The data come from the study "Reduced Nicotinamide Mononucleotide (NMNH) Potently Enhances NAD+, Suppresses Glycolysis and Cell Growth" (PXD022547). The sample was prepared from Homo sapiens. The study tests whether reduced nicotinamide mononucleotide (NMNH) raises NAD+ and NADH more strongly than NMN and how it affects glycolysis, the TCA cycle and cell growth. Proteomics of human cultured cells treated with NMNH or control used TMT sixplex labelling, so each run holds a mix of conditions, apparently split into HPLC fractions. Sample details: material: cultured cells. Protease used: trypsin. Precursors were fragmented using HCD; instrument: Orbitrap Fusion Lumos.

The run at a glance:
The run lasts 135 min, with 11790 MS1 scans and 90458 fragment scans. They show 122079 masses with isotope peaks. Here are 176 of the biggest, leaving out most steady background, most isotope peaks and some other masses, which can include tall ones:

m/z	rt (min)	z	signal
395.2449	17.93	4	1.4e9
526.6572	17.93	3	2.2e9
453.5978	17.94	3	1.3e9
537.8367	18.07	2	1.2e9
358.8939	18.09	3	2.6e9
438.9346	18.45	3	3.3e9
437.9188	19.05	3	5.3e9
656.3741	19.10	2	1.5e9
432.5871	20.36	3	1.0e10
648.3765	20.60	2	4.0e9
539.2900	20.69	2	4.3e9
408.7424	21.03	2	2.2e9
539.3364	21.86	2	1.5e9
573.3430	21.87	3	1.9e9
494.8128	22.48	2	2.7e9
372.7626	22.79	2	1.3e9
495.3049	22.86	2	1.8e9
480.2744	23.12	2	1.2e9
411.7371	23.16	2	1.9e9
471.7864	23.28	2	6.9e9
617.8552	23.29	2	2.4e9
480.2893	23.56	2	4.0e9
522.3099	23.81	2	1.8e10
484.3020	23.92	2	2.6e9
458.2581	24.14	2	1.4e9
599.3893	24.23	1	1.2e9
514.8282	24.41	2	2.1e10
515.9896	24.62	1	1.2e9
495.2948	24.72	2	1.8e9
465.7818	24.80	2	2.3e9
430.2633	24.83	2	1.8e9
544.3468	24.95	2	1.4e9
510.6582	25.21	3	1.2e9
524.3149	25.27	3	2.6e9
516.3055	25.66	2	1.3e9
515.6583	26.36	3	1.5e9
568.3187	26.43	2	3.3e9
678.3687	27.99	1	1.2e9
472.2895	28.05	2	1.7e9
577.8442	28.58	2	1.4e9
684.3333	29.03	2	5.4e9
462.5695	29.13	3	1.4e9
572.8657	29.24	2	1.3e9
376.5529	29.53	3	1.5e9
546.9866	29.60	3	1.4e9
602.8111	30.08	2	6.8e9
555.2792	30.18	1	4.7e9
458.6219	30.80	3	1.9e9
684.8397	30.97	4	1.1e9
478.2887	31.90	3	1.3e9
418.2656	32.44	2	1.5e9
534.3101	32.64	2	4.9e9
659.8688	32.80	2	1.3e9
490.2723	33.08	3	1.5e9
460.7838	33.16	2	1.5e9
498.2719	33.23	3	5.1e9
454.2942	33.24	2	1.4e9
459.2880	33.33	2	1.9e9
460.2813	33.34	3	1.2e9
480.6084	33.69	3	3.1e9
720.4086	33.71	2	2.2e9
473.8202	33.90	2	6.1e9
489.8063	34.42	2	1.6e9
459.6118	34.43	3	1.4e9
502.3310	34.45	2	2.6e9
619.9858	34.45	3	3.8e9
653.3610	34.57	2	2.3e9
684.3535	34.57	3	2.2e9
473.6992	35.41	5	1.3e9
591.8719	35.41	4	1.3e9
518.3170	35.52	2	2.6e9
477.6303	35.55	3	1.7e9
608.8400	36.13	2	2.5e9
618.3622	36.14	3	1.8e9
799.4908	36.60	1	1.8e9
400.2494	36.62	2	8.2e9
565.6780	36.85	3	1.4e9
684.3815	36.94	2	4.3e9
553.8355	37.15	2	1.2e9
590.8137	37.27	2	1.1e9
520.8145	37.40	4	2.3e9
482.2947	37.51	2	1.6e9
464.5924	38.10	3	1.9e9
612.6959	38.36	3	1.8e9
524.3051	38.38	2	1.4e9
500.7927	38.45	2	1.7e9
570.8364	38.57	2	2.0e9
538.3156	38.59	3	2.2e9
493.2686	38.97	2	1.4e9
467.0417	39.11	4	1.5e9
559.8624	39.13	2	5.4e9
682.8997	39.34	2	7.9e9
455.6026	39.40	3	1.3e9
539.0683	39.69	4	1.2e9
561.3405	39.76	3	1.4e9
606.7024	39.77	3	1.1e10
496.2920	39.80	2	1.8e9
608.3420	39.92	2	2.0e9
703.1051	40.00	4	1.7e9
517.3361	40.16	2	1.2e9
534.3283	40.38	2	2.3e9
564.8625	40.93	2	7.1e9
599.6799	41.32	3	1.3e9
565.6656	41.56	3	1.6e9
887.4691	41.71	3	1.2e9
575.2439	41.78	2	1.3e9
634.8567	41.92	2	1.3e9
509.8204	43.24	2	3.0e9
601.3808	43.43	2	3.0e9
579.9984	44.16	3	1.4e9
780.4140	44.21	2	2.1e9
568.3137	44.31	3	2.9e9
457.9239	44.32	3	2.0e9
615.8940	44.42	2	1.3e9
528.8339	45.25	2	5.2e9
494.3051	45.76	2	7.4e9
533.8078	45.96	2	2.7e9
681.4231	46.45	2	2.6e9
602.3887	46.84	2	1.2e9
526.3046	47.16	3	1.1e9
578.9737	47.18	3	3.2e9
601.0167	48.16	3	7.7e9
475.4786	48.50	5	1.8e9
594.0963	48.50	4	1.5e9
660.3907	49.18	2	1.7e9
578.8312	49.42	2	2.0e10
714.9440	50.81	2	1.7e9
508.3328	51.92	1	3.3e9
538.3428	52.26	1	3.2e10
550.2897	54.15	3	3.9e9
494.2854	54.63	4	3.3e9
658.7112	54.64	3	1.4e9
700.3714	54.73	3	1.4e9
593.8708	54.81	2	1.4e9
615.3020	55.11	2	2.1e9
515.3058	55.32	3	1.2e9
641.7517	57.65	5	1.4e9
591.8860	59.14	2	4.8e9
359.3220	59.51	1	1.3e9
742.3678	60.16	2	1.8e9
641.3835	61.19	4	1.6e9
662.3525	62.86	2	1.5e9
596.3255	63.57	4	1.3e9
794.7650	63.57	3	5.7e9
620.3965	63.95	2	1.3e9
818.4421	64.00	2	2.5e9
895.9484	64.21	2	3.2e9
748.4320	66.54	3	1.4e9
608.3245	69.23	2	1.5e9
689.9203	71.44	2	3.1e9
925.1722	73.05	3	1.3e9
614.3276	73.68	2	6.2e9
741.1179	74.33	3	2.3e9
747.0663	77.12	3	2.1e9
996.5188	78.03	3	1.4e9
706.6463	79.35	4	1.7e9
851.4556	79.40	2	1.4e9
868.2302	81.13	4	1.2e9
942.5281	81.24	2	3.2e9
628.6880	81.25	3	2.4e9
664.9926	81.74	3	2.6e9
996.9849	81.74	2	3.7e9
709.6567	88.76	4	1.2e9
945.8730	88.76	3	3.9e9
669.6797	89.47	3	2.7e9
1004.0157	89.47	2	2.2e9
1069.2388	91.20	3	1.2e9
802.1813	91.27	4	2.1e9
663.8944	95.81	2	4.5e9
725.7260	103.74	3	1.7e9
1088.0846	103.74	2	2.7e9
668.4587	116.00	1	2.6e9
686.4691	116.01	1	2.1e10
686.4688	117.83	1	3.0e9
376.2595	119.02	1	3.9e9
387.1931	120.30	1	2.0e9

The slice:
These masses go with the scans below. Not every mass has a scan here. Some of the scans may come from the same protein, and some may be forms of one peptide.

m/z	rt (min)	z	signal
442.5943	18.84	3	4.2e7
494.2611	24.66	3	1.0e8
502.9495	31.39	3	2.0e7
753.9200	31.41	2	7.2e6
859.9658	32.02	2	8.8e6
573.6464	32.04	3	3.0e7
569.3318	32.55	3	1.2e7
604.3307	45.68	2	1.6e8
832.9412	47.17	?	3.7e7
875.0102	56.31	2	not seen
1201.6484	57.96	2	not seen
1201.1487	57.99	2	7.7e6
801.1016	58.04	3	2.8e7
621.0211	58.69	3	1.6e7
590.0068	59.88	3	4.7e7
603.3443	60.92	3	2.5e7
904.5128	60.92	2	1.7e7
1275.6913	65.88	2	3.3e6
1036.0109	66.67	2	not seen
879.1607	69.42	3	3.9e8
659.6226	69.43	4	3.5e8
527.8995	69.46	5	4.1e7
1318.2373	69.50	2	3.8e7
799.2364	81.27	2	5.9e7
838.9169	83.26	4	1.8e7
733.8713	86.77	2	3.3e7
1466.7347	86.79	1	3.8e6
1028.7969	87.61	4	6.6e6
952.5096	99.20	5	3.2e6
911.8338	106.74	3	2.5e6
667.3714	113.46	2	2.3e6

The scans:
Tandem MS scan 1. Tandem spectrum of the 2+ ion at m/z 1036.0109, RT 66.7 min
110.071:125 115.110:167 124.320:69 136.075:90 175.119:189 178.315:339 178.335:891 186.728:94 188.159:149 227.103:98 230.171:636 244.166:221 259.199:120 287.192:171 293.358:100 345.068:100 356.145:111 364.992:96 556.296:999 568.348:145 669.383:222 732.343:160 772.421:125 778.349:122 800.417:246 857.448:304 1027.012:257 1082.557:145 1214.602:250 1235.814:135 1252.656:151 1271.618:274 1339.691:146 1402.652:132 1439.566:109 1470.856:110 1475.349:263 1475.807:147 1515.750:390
Peak annotations: y1 = 175.119; y6 = 732.343; y11 = 1214.602; y12 = 1271.618; y13 = 1402.652; y14 = 1515.750; b1 = 287.192; b4 = 556.296; b5 = 669.383; b6 = 800.417; b7 = 857.448; b9 = 1082.557; b11 = 1252.656; b12 = 1339.691; a1 = 259.199; precursor-H2O(2+) = 1027.012; PE internal = 227.103; PEE internal = 356.145; tag ion = 230.171
Best match: [+229.1629]-GPGDLMGPQGLSPEEMAR, probability 99%

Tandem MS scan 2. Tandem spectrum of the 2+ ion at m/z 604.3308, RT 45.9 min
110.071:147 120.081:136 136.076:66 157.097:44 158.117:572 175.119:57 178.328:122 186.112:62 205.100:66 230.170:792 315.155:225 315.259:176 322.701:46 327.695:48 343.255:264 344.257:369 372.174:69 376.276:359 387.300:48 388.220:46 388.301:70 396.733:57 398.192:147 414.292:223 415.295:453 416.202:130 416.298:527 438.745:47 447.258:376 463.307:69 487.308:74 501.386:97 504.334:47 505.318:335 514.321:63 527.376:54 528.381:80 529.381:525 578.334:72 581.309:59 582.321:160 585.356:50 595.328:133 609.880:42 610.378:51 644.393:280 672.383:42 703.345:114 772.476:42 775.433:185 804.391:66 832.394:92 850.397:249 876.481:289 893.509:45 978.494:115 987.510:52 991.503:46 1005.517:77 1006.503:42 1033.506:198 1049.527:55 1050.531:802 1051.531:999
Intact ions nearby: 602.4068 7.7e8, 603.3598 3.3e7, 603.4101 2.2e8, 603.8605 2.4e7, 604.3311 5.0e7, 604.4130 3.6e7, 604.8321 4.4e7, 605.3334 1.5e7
Peak annotations: nothing assigned
Best match: no confident match

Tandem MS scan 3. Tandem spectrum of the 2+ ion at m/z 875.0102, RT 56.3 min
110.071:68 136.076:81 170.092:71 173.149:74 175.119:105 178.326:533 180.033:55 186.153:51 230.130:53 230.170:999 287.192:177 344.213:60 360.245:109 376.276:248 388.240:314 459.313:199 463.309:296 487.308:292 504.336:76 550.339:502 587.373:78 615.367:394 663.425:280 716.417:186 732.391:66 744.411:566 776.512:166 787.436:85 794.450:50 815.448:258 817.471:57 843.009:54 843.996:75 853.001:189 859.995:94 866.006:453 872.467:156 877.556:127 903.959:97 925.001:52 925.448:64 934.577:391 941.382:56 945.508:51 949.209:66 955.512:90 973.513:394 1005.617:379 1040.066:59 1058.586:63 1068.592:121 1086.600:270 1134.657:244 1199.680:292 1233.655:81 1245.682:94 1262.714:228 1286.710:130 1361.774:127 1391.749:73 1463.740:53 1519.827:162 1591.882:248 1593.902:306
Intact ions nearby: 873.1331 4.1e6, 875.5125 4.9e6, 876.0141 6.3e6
Peak annotations: y1 = 376.276; y2 = 463.309; y3 = 550.339; y4 = 663.425; y5 = 776.512; y6 = 877.556; y7 = 934.577; y8 = 1005.617; y9 = 1134.657; y10 = 1262.714; y11 = 1361.774; b1 = 287.192; b2 = 388.240; b3 = 487.308; b4 = 615.367; b5 = 744.411; b6 = 815.448; b7 = 872.467; b8 = 973.513; b9 = 1086.600; b10 = 1199.680; b11 = 1286.710; y10-NH3 = 1245.682; b8-H2O = 955.512; b9-H2O = 1068.592; a2 = 360.245; a3 = 459.313; a4 = 587.373; a5 = 716.417; precursor-H2O(2+) = 866.006; tag ion = 230.170
Best match: [+229.1629]-GTVQEAGTLLSSK[+229.1629], probability 99%

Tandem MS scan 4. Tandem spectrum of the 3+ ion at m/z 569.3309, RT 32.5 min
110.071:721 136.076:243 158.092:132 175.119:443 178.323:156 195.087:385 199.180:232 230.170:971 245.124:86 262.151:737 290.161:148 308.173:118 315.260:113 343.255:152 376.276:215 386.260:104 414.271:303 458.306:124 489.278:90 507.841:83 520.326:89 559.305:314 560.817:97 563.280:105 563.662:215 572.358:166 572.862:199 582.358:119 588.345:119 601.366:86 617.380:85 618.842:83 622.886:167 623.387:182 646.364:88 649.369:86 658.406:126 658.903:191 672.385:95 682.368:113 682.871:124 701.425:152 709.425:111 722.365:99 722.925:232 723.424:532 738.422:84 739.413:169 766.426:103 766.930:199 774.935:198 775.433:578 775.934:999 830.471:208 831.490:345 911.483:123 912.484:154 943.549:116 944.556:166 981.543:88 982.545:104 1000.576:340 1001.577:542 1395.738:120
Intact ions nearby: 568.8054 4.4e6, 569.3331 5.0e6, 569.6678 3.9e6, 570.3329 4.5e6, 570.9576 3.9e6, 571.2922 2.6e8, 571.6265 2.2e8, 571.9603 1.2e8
Peak annotations: y1 = 175.119; y2 = 262.151; y5 = 563.280; y10(2+) = 682.368; b1 = 343.255; b4(2+) = 458.306; b5(2+) = 507.841; b6(2+) = 572.358; b7(2+) = 622.886; b8(2+) = 658.406; b9(2+) = 722.925; y1-NH3 = 158.092; y2-NH3 = 245.124; a1 = 315.260; precursor-NH3(3+) = 563.662; tag ion = 230.170; b6(2+)+i = 572.862; b7(2+)+i = 623.387; b8(2+)+i = 658.903; y10(2+)+i = 682.871
Best match: [+229.1629]-LQSK[+229.1629]VETAESR, probability 99%

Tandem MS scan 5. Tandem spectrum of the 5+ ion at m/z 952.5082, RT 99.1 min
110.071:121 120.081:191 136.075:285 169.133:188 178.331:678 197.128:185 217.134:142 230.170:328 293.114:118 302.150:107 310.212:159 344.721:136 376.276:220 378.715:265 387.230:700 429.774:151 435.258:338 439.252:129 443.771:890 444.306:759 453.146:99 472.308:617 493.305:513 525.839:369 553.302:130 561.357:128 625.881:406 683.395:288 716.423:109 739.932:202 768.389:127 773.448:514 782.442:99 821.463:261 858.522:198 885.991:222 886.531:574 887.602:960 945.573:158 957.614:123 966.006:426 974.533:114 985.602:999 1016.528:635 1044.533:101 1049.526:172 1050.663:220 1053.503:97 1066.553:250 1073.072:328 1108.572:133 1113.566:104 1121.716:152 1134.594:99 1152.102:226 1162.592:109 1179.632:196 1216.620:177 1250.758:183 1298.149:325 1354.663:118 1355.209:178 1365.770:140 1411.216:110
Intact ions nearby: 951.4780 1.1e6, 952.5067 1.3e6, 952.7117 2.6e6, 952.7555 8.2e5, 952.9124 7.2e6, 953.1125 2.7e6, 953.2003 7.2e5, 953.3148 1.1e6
Peak annotations: y1 = 376.276; y4 = 887.602; y4(2+) = 444.306; y5 = 1050.663; y5(2+) = 525.839; y6 = 1121.716; y6(2+) = 561.357; y7 = 1250.758; y7(2+) = 625.881; y8 = 1365.770; y8(2+) = 683.395; y9(2+) = 739.932; y10(2+) = 821.463; y11(2+) = 885.991; y12(2+) = 966.006; y13(2+) = 1016.528; y14(2+) = 1073.072; y15(2+) = 1108.572; y16(2+) = 1152.102; y17(2+) = 1216.620; y18(2+) = 1298.149; y20(2+) = 1411.216; b2 = 472.308; b4 = 716.423; b5 = 773.448; b5(2+) = 387.230; b6 = 886.531; b6(2+) = 443.771; b7 = 985.602; b7(2+) = 493.305; b5-NH3(2+) = 378.715; b6-NH3(2+) = 435.258; a7 = 957.614; VP-CO internal = 169.133; VP internal = 197.128; YE internal = 293.114; PFG internal = 302.150; LVP internal = 310.212; PVLE internal = 439.252; C[+57.0215]EY internal = 453.146; PVLEN internal = 553.302; imm. F = 120.081; imm. Y = 136.075; tag ion = 230.170
Best match: K[+229.1629]NPFGLVPVLENSQGQLIYESAITC[+57.0215]EYLDEAYPGK[+229.1629]K[+229.1629], probability 99%

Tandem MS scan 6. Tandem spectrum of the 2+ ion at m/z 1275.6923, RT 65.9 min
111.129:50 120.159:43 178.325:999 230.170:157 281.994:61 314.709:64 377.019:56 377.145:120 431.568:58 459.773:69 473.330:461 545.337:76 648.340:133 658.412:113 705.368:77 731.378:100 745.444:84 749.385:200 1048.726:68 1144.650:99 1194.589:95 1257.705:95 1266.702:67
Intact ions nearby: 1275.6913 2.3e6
Peak annotations: y2 = 473.330; y4 = 658.412; y5 = 745.444; y9 = 1144.650; b4 = 648.340; b5 = 749.385; b9 = 1194.589; b5-H2O = 731.378; precursor-H2O(2+) = 1266.702; tag ion = 230.170
Best match: [+229.1629]-ESTTTPGQYVLTGLQSGQPK[+229.1629], probability 90%

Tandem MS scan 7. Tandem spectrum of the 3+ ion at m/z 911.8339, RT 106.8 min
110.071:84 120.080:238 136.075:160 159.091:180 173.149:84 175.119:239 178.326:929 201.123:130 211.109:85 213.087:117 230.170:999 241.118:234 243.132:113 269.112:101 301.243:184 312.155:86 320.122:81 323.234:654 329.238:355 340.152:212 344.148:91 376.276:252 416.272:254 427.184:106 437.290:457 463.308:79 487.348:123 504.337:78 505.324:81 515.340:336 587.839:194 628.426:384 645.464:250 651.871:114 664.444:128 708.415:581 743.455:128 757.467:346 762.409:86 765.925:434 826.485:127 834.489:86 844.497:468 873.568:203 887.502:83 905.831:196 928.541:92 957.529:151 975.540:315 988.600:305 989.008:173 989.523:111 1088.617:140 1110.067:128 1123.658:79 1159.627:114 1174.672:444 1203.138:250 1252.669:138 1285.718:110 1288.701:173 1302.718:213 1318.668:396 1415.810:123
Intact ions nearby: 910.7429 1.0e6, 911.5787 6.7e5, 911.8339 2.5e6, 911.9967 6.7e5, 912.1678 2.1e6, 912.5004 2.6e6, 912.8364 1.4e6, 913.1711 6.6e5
Peak annotations: y1 = 175.119; y3 = 645.464; y3(2+) = 323.234; y5 = 873.568; y5(2+) = 437.290; y6 = 988.600; y7 = 1174.672; y7(2+) = 587.839; y8 = 1302.718; y8(2+) = 651.871; y9 = 1415.810; y9(2+) = 708.415; y10(2+) = 765.925; y14(2+) = 989.008; y16(2+) = 1110.067; y17(2+) = 1159.627; y18(2+) = 1203.138; b1 = 329.238; b2 = 416.272; b3 = 515.340; b4 = 628.426; b5 = 757.467; b6 = 844.497; b7 = 975.540; b8 = 1088.617; b10 = 1318.668; y4-NH3 = 743.455; y8-NH3 = 1285.718; b6-H2O = 826.485; b7-H2O = 957.529; a1 = 301.243; a3 = 487.348; precursor-H2O(3+) = 905.831; LE internal = 243.132; imm. W = 159.091; tag ion = 230.170
Best match: [+229.1629]-VSVLESMIDDLQWDIDK[+229.1629]IR, probability 99%

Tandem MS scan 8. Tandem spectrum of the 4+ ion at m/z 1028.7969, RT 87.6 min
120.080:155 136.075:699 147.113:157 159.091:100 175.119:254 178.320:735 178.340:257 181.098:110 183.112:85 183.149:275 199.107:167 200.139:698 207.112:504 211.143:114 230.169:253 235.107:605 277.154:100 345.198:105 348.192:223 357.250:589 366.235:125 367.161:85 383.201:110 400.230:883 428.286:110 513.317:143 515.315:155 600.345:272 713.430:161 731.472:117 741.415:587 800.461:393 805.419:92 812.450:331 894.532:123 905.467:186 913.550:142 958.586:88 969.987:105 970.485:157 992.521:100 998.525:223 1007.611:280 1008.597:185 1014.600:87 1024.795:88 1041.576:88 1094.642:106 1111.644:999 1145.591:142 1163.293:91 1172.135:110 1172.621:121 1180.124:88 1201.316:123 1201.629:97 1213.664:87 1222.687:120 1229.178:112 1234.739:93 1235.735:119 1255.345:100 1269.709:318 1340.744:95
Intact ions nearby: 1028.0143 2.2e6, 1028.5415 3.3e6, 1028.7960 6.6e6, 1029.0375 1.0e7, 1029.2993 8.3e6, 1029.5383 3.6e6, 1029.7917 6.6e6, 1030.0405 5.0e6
Peak annotations: nothing assigned
Best match: unidentified

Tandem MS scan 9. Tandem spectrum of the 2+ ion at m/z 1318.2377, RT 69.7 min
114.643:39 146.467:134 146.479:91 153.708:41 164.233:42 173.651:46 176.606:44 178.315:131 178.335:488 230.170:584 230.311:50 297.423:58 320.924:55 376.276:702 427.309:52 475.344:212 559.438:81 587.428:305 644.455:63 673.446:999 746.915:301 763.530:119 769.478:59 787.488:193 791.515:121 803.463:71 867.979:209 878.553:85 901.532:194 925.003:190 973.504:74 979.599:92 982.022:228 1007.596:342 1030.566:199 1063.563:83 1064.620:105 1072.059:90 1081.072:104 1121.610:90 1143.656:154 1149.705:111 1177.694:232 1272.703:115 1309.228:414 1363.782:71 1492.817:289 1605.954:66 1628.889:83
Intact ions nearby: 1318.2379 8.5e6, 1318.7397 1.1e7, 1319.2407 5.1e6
Peak annotations: y1 = 376.276; y2 = 475.344; y4 = 673.446; y5 = 787.488; y6 = 901.532; y7 = 1030.566; y8 = 1143.656; y9 = 1272.703; y12 = 1628.889; b1 = 587.428; b2 = 644.455; b3 = 791.515; b4 = 878.553; b5 = 1007.596; b6 = 1064.620; b7 = 1177.694; b8 = 1363.782; b9 = 1492.817; b9(2+) = 746.915; b10(2+) = 803.463; b11(2+) = 867.979; b12(2+) = 925.003; b13(2+) = 982.022; b15(2+) = 1081.072; y5-H2O = 769.478; b13-NH3(2+) = 973.504; b15-H2O(2+) = 1072.059; b16-H2O(2+) = 1121.610; a1 = 559.438; a3 = 763.530; a5 = 979.599; a7 = 1149.705; precursor-H2O(2+) = 1309.228; tag ion = 230.170
Best match: [+229.1629]-K[+229.1629]GFSEGLWEIENNPTVK[+229.1629], probability 99%

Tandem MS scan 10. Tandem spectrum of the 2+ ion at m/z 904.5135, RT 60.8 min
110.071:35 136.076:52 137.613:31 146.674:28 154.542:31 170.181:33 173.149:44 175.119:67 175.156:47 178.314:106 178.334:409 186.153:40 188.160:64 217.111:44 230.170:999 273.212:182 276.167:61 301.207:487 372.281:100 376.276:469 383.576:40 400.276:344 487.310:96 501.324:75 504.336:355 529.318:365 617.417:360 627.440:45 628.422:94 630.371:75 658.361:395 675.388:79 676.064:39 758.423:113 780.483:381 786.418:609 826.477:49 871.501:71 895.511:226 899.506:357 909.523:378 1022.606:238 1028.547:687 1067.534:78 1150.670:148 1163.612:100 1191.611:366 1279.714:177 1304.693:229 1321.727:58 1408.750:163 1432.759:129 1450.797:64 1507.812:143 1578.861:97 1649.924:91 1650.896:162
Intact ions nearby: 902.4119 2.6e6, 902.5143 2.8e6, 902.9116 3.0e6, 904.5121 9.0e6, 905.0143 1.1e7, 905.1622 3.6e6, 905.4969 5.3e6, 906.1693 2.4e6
Peak annotations: y1 = 376.276; y2 = 504.336; y3 = 617.417; y4 = 780.483; y5 = 909.523; y6 = 1022.606; y7 = 1150.670; y8 = 1279.714; y9 = 1408.750; y10 = 1507.812; b1 = 301.207; b2 = 400.276; b3 = 529.318; b4 = 658.361; b5 = 786.418; b6 = 899.506; b7 = 1028.547; b8 = 1191.611; b9 = 1304.693; b10 = 1432.759; y2-NH3 = 487.310; a1 = 273.212; a2 = 372.281; a3 = 501.324; a5 = 758.423; a8 = 1163.612; precursor-H2O(2+) = 895.511; imm. Y = 136.076; tag ion = 230.170
Best match: [+229.1629]-AVEEQIEYLQK[+229.1629], probability 99%

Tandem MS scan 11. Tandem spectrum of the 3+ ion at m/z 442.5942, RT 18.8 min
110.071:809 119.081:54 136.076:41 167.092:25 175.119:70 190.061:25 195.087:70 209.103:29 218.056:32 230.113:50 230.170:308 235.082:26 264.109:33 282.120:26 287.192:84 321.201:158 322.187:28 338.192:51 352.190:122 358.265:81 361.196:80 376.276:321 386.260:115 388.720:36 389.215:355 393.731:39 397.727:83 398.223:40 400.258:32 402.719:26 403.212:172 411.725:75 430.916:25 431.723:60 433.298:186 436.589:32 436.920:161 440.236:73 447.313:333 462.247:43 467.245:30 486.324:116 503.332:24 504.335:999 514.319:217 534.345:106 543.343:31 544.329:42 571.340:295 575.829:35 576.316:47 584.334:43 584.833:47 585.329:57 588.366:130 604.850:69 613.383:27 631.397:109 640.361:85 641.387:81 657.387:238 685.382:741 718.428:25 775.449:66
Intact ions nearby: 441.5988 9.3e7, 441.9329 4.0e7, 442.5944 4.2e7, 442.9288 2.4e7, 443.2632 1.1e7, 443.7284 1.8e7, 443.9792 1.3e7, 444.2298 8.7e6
Peak annotations: y1 = 376.276; y2 = 447.313; y3 = 504.335; y4 = 641.387; y4(2+) = 321.201; b1 = 287.192; b2 = 386.260; b4 = 514.319; b5 = 571.340; b6 = 685.382; b7(2+) = 411.725; b8(2+) = 440.236; y3-H2O = 486.324; y6-NH3(2+) = 398.223; y8-NH3(2+) = 462.247; b7-H2O(2+) = 402.719; b7-NH3(2+) = 403.212; b8-NH3(2+) = 431.723; b9-NH3(2+) = 467.245; a2 = 358.265; a5 = 543.343; a6 = 657.387; precursor-H2O(3+) = 436.589; precursor-NH3(3+) = 436.920; HG-CO internal = 167.092; HG internal = 195.087; imm. H = 110.071; tag ion = 230.170
Best match: [+229.1629]-GVGAGNHGAK[+229.1629], probability 99%

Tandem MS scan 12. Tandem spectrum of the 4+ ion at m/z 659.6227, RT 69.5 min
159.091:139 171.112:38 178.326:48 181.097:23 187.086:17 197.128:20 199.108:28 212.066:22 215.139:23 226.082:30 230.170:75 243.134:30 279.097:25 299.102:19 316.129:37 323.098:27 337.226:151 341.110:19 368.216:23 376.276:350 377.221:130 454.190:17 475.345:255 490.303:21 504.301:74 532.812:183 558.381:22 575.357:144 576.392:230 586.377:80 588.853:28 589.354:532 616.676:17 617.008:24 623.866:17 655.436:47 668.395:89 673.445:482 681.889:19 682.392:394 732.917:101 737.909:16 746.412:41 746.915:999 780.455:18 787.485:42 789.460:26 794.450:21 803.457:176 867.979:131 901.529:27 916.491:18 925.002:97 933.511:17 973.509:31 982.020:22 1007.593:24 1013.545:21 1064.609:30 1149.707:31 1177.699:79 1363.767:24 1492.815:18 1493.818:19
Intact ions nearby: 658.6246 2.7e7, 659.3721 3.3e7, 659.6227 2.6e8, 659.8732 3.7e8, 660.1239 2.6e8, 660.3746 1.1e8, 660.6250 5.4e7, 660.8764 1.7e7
The same neutral mass as scan 9, in a different charge state and at about the same time. Recurring here: that scan's b11(2+), b12(2+), b13(2+), y1, y2, y4, y5 and y6.
Peak annotations: y1 = 376.276; y2 = 475.345; y3 = 576.392; y4 = 673.445; y4(2+) = 337.226; y5 = 787.485; y6 = 901.529; b5 = 1007.593; b5(2+) = 504.301; b6 = 1064.609; b6(2+) = 532.812; b7 = 1177.699; b7(2+) = 589.354; b8 = 1363.767; b8(2+) = 682.392; b9 = 1492.815; b9(2+) = 746.915; b10(2+) = 803.457; b11(2+) = 867.979; b12(2+) = 925.002; b13(2+) = 982.020; y3-H2O = 558.381; y4-H2O = 655.436; y7-NH3 = 1013.545; b9-H2O(2+) = 737.909; b10-H2O(2+) = 794.450; b12-NH3(2+) = 916.491; b13-NH3(2+) = 973.509; a7 = 1149.707; GL internal = 171.112; PT-H2O internal = 181.097; PT internal = 199.108; EI-CO internal = 215.139; EI internal = 243.134; WE internal = 316.129; imm. W = 159.091; tag ion = 230.170; b9+i = 1493.818
Best match: [+229.1629]-K[+229.1629]GFSEGLWEIENNPTVK[+229.1629], probability 99%

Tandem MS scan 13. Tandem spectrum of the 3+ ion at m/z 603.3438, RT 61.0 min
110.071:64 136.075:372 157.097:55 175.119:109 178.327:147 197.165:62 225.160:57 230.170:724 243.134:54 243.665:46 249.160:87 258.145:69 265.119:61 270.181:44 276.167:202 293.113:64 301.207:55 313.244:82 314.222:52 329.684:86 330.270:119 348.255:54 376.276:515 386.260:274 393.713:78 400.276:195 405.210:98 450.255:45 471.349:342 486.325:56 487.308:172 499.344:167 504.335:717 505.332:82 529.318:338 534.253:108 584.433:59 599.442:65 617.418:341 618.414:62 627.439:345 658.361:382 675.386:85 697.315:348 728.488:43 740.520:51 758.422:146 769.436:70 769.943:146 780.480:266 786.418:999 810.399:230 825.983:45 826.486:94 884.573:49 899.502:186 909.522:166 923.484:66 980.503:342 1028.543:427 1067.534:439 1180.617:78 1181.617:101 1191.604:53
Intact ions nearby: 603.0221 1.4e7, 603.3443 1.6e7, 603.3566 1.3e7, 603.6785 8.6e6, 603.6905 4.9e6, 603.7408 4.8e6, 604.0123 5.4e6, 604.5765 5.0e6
The same neutral mass as scan 10, at another charge and at about the same time. The peaks in common include that scan's b6, b7, b8, y1, y2, y3, y4 and y5.
Peak annotations: y1 = 376.276; y2 = 504.335; y3 = 617.418; y4 = 780.480; y5 = 909.522; b1 = 301.207; b2 = 400.276; b3 = 529.318; b4 = 658.361; b5 = 786.418; b6 = 899.502; b7 = 1028.543; b8 = 1191.604; y2-H2O = 486.325; y2-NH3 = 487.308; a5 = 758.422; IE internal = 243.134; EY-CO internal = 265.119; EY internal = 293.113; QIEY internal = 534.253; imm. Y = 136.075; tag ion = 230.170
Best match: [+229.1629]-AVEEQIEYLQK[+229.1629], probability 99%

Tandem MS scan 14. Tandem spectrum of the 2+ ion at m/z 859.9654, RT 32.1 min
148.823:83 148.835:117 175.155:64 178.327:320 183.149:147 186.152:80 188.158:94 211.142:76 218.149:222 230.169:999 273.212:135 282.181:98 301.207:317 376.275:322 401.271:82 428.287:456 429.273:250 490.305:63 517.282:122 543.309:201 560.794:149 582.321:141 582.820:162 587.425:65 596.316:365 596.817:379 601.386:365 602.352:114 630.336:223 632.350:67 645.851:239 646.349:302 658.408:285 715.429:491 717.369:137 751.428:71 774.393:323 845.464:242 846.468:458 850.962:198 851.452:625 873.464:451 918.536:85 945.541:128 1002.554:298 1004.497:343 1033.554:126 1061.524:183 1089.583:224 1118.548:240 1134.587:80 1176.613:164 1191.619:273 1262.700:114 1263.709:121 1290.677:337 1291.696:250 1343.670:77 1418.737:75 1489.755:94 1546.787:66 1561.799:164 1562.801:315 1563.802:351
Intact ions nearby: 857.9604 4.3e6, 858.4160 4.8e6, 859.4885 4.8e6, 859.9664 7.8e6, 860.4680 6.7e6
Peak annotations: y1 = 376.275; y3 = 601.386; y4 = 658.408; y5 = 715.429; y6 = 846.468; y7 = 945.541; y8 = 1002.554; y9 = 1089.583; y10 = 1176.613; y11 = 1290.677; y12 = 1418.737; b1 = 301.207; b2 = 429.273; b3 = 543.309; b4 = 630.336; b5 = 717.369; b6 = 774.393; b7 = 873.464; b8 = 1004.497; b9 = 1061.524; b10 = 1118.548; b12 = 1343.670; a1 = 273.212; a2 = 401.271; a7 = 845.464; precursor-H2O(2+) = 850.962; precursor-NH3(2+) = 851.452; tag ion = 230.169
Best match: [+229.1629]-AQNSSGVMGGPQK[+229.1629], probability 99%

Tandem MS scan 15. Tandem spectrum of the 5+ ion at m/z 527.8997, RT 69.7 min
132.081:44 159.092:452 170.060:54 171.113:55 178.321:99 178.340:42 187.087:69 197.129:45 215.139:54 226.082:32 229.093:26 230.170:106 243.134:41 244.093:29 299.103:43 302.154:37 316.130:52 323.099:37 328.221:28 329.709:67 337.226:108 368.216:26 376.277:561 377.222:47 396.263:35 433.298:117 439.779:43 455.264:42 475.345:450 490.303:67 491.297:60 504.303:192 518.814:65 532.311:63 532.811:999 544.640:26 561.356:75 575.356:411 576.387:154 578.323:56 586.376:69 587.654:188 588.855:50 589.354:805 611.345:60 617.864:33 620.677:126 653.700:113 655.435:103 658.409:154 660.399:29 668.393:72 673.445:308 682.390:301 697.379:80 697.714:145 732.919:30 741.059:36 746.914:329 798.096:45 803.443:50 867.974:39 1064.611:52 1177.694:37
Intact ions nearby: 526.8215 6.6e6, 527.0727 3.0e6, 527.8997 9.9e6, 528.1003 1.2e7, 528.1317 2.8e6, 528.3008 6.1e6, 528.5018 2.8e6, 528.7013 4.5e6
Same neutral mass as scan 12, in a different charge state and at about the same time. Recurring here: scan 12's b8(2+), b9(2+), b11(2+), y1, y2, y3, y4 and y4(2+).
Peak annotations: y1 = 376.277; y2 = 475.345; y3 = 576.387; y4 = 673.445; y4(2+) = 337.226; b3(2+) = 396.263; b4(2+) = 439.779; b5(2+) = 504.303; b6 = 1064.611; b6(2+) = 532.811; b7 = 1177.694; b7(2+) = 589.354; b8(2+) = 682.390; b9(2+) = 746.914; b11(2+) = 867.974; y4-H2O = 655.435; y4-H2O(2+) = 328.221; GL internal = 171.113; EI-CO internal = 215.139; EN-H2O internal = 226.082; NN internal = 229.093; EI internal = 243.134; EN internal = 244.093; WE internal = 316.130; imm. W = 159.092; tag ion = 230.170
Best match: [+229.1629]-K[+229.1629]GFSEGLWEIENNPTVK[+229.1629], probability 99%

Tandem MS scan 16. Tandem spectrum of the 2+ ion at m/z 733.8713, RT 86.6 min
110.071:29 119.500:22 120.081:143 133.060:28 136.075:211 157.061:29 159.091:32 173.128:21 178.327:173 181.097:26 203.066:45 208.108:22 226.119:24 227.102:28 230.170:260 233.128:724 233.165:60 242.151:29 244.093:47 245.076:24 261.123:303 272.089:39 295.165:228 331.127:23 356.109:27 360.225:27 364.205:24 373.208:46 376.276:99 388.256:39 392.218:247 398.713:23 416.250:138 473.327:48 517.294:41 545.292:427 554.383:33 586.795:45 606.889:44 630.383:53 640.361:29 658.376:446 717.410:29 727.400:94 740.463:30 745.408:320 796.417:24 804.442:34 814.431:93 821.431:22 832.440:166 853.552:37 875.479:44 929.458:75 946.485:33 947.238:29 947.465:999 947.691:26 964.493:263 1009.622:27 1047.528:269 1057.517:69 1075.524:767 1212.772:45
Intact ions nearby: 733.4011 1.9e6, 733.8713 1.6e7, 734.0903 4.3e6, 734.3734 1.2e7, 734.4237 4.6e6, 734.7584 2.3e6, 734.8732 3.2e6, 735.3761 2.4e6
Peak annotations: y2 = 295.165; y3 = 392.218; b1 = 416.250; b2 = 545.292; b3 = 658.376; b4 = 745.408; b5 = 832.440; b6 = 947.465; b7 = 1075.524; b3-H2O = 640.361; b4-H2O = 727.400; b5-H2O = 814.431; b6-H2O = 929.458; b7-H2O = 1057.517; a1 = 388.256; a2 = 517.294; a3 = 630.383; a4 = 717.410; a5 = 804.442; a7 = 1047.528; SD internal = 203.066; QP internal = 226.119; PY-CO internal = 233.128; DQ internal = 244.093; PY internal = 261.123; SDQ internal = 331.127; imm. Y = 136.075; imm. W = 159.091; tag ion = 230.170
Best match: [+229.1629]-WELSSDQPYL, probability 99%

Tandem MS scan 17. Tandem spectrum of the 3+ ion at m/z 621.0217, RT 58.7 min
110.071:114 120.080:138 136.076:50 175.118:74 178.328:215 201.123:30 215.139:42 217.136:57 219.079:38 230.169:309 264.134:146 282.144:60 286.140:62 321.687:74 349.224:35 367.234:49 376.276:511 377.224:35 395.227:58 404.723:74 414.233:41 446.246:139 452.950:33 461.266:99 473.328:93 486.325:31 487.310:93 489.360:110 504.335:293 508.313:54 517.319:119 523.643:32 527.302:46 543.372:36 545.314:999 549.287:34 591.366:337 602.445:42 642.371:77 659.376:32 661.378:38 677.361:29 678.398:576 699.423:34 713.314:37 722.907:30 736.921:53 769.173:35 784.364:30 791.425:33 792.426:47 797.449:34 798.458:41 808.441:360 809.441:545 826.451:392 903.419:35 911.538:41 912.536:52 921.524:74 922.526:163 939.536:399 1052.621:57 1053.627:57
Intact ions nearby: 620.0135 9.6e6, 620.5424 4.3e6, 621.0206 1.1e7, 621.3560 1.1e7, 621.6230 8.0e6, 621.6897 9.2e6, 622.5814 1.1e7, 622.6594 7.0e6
Peak annotations: y1 = 376.276; y2 = 504.335; y3 = 591.366; y4 = 678.398; y5 = 809.441; y6 = 922.526; b2 = 446.246; b3 = 545.314; b4 = 642.371; b6 = 826.451; b7 = 939.536; b8 = 1052.621; y2-H2O = 486.325; y2-NH3 = 487.310; y4-NH3 = 661.378; y5-H2O = 791.425; b3-H2O = 527.302; b6-H2O = 808.441; b7-H2O = 921.524; a3 = 517.319; a6 = 798.458; a7 = 911.538; SI internal = 201.123; MS internal = 219.079; PPS-H2O internal = 264.134; PPS internal = 282.144; PPSI internal = 395.227; PPSII internal = 508.313; tag ion = 230.169; b8+i = 1053.627
Best match: [+229.1629]-ESVPPSIIMSSQK[+229.1629], probability 99%

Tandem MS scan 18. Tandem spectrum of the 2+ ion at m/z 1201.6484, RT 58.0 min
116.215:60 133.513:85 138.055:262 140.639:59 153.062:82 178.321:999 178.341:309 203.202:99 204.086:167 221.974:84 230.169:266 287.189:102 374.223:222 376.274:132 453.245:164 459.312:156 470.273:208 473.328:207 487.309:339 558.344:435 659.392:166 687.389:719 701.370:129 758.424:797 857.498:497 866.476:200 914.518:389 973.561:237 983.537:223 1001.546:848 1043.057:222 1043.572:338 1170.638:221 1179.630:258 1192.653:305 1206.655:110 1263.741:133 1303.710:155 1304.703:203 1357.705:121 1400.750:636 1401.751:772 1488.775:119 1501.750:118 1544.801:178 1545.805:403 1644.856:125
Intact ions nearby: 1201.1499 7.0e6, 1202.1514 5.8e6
Peak annotations: y4 = 470.273; y8 = 866.476; y12 = 1206.655; y13 = 1303.710; y14 = 1400.750; y16 = 1544.801; b1 = 287.189; b2 = 374.223; b3 = 487.309; b4 = 558.344; b5 = 687.389; b6 = 758.424; b7 = 857.498; b8 = 914.518; b9 = 1001.546; y4-NH3 = 453.245; b9-H2O = 983.537; a3 = 459.312; a5 = 659.392; precursor-NH3(2+) = 1192.653; tag ion = 230.169; y13+i = 1304.703; y14+i = 1401.751; y16+i = 1545.805
Best match: [+229.1629]-GSLAEAVGSPPPAATPTPTPPTR picked at isotope +1, probability 99%

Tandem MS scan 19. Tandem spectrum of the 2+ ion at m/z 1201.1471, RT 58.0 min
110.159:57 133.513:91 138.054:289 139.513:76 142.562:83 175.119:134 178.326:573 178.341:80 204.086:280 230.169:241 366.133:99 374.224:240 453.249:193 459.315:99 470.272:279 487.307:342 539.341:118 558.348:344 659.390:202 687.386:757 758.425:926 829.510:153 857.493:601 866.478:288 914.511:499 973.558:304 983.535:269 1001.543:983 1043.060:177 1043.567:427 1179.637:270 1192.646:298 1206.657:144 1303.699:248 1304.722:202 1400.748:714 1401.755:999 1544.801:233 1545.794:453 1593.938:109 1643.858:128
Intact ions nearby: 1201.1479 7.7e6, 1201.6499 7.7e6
Peak annotations: y1 = 175.119; y4 = 470.272; y8 = 866.478; y12 = 1206.657; y13 = 1303.699; y14 = 1400.748; y16 = 1544.801; y17 = 1643.858; b2 = 374.224; b3 = 487.307; b4 = 558.348; b5 = 687.386; b6 = 758.425; b7 = 857.493; b8 = 914.511; b9 = 1001.543; y4-NH3 = 453.249; b9-H2O = 983.535; a3 = 459.315; a5 = 659.390; precursor-NH3(2+) = 1192.646; tag ion = 230.169; y14+i = 1401.755
Best match: [+229.1629]-GSLAEAVGSPPPAATPTPTPPTR, probability 99%

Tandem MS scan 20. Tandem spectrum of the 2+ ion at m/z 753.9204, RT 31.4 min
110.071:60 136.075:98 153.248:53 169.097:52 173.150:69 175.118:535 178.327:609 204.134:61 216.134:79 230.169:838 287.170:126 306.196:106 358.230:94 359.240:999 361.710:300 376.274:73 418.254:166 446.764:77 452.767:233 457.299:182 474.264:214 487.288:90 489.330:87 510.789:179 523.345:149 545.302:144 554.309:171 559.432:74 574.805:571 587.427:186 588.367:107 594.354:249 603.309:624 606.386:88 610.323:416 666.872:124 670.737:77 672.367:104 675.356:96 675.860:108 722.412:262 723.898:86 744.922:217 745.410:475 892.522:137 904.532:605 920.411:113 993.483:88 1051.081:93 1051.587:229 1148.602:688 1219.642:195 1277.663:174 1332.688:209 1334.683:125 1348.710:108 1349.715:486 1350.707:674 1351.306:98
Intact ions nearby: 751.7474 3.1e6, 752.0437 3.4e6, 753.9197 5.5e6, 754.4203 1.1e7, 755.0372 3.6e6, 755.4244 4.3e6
Peak annotations: y1 = 175.118; y3 = 359.240; y4 = 474.264; y5 = 603.309; y8 = 920.411; b1 = 587.427; b4 = 904.532; b4(2+) = 452.767; b6 = 1148.602; b6(2+) = 574.805; b7 = 1219.642; b7(2+) = 610.323; a1 = 559.432; precursor-H2O(2+) = 744.922; precursor-NH3(2+) = 745.410; tag ion = 230.169
Best match: [+229.1629]-K[+229.1629]MADEDALR, probability 99%

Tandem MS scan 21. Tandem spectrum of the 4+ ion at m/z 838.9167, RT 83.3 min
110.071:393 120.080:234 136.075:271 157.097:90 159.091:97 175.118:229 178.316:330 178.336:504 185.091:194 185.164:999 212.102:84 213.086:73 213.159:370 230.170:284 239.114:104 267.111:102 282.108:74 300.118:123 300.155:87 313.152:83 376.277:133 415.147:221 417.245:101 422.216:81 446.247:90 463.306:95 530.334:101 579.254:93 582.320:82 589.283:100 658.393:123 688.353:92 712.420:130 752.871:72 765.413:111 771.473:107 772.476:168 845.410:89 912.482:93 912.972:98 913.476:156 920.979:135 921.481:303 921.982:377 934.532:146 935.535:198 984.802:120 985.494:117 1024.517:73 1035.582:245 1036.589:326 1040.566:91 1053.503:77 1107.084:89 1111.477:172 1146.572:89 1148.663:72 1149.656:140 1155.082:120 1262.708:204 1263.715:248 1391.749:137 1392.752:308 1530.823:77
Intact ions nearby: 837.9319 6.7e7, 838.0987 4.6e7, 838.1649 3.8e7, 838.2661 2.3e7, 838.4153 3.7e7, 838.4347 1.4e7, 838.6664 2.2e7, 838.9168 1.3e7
Peak annotations: nothing assigned
Best match: unknown

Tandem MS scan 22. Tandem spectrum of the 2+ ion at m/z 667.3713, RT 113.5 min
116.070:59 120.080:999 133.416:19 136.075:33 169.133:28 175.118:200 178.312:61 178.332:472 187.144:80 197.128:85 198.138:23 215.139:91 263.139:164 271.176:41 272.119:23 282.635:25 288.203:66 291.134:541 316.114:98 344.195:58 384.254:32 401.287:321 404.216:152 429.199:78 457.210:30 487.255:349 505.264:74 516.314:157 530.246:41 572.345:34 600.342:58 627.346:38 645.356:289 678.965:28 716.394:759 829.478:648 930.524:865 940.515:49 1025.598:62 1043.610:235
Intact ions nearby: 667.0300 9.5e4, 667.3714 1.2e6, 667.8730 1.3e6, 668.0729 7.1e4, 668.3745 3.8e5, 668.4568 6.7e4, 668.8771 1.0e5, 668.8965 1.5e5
Peak annotations: nothing assigned
Best match: no confident match

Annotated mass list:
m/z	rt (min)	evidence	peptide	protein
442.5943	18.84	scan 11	[+229.1629]-GVGAGNHGAK[+229.1629]	BCL9L
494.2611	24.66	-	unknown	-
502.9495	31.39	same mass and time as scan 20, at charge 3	[+229.1629]-K[+229.1629]MADEDALR	RNF20
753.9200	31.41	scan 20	[+229.1629]-K[+229.1629]MADEDALR	RNF20
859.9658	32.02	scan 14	[+229.1629]-AQNSSGVMGGPQK[+229.1629]	BCL9L
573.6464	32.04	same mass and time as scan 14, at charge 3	[+229.1629]-AQNSSGVMGGPQK[+229.1629]	BCL9L
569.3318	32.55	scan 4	[+229.1629]-LQSK[+229.1629]VETAESR	RNF20
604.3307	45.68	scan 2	unknown	-
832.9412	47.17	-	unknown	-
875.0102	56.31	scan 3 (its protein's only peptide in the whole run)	[+229.1629]-GTVQEAGTLLSSK[+229.1629]	ANKMY2 (rests on one peptide)
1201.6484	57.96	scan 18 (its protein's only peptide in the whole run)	[+229.1629]-GSLAEAVGSPPPAATPTPTPPTR picked at isotope +1	EPN1 (rests on one peptide)
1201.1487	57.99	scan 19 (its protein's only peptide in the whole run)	[+229.1629]-GSLAEAVGSPPPAATPTPTPPTR	EPN1 (rests on one peptide)
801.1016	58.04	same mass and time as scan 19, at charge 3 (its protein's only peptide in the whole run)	[+229.1629]-GSLAEAVGSPPPAATPTPTPPTR	EPN1 (rests on one peptide)
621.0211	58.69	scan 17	[+229.1629]-ESVPPSIIMSSQK[+229.1629]	NDUFA7
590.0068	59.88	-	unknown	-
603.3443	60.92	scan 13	[+229.1629]-AVEEQIEYLQK[+229.1629]	RNF20
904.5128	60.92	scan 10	[+229.1629]-AVEEQIEYLQK[+229.1629]	RNF20
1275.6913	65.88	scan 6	[+229.1629]-ESTTTPGQYVLTGLQSGQPK[+229.1629]	SHC1
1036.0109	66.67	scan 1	[+229.1629]-GPGDLMGPQGLSPEEMAR	BCL9L
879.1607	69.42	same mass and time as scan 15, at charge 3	[+229.1629]-K[+229.1629]GFSEGLWEIENNPTVK[+229.1629]	HDGF
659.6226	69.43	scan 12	[+229.1629]-K[+229.1629]GFSEGLWEIENNPTVK[+229.1629]	HDGF
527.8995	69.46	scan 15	[+229.1629]-K[+229.1629]GFSEGLWEIENNPTVK[+229.1629]	HDGF
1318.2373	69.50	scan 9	[+229.1629]-K[+229.1629]GFSEGLWEIENNPTVK[+229.1629]	HDGF
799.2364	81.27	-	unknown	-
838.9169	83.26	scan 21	unknown	-
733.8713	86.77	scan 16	[+229.1629]-WELSSDQPYL	NDUFA7
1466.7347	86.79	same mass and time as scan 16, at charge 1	[+229.1629]-WELSSDQPYL	NDUFA7
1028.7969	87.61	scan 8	unknown	-
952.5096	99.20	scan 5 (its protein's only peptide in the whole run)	K[+229.1629]NPFGLVPVLENSQGQLIYESAITC[+57.0215]EYLDEAYPGK[+229.1629]K[+229.1629]	GSTO1 (rests on one peptide)
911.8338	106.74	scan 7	[+229.1629]-VSVLESMIDDLQWDIDK[+229.1629]IR	RNF20
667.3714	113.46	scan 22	unknown	-

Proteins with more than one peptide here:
- Scans 1, 11 and 14: 3 peptides of B-cell CLL/lymphoma 9-like protein (BCL9L, Q86UU0). These scans cover residues 74-83, 802-819 and 822-834 of its 1499 residues.
- Scans 4, 7, 10, 13 and 20: 4 peptides of E3 ubiquitin-protein ligase BRE1A (RNF20, Q5VTR2). These scans cover residues 253-282, 694-702 and 706-716 of its 975 residues.
- Scans 16 and 17: 2 peptides of NADH dehydrogenase [ubiquinone] 1 alpha subcomplex subunit 7 (NDUFA7, O95182). These scans cover residues 62-74 and 104-113 of its 113 residues.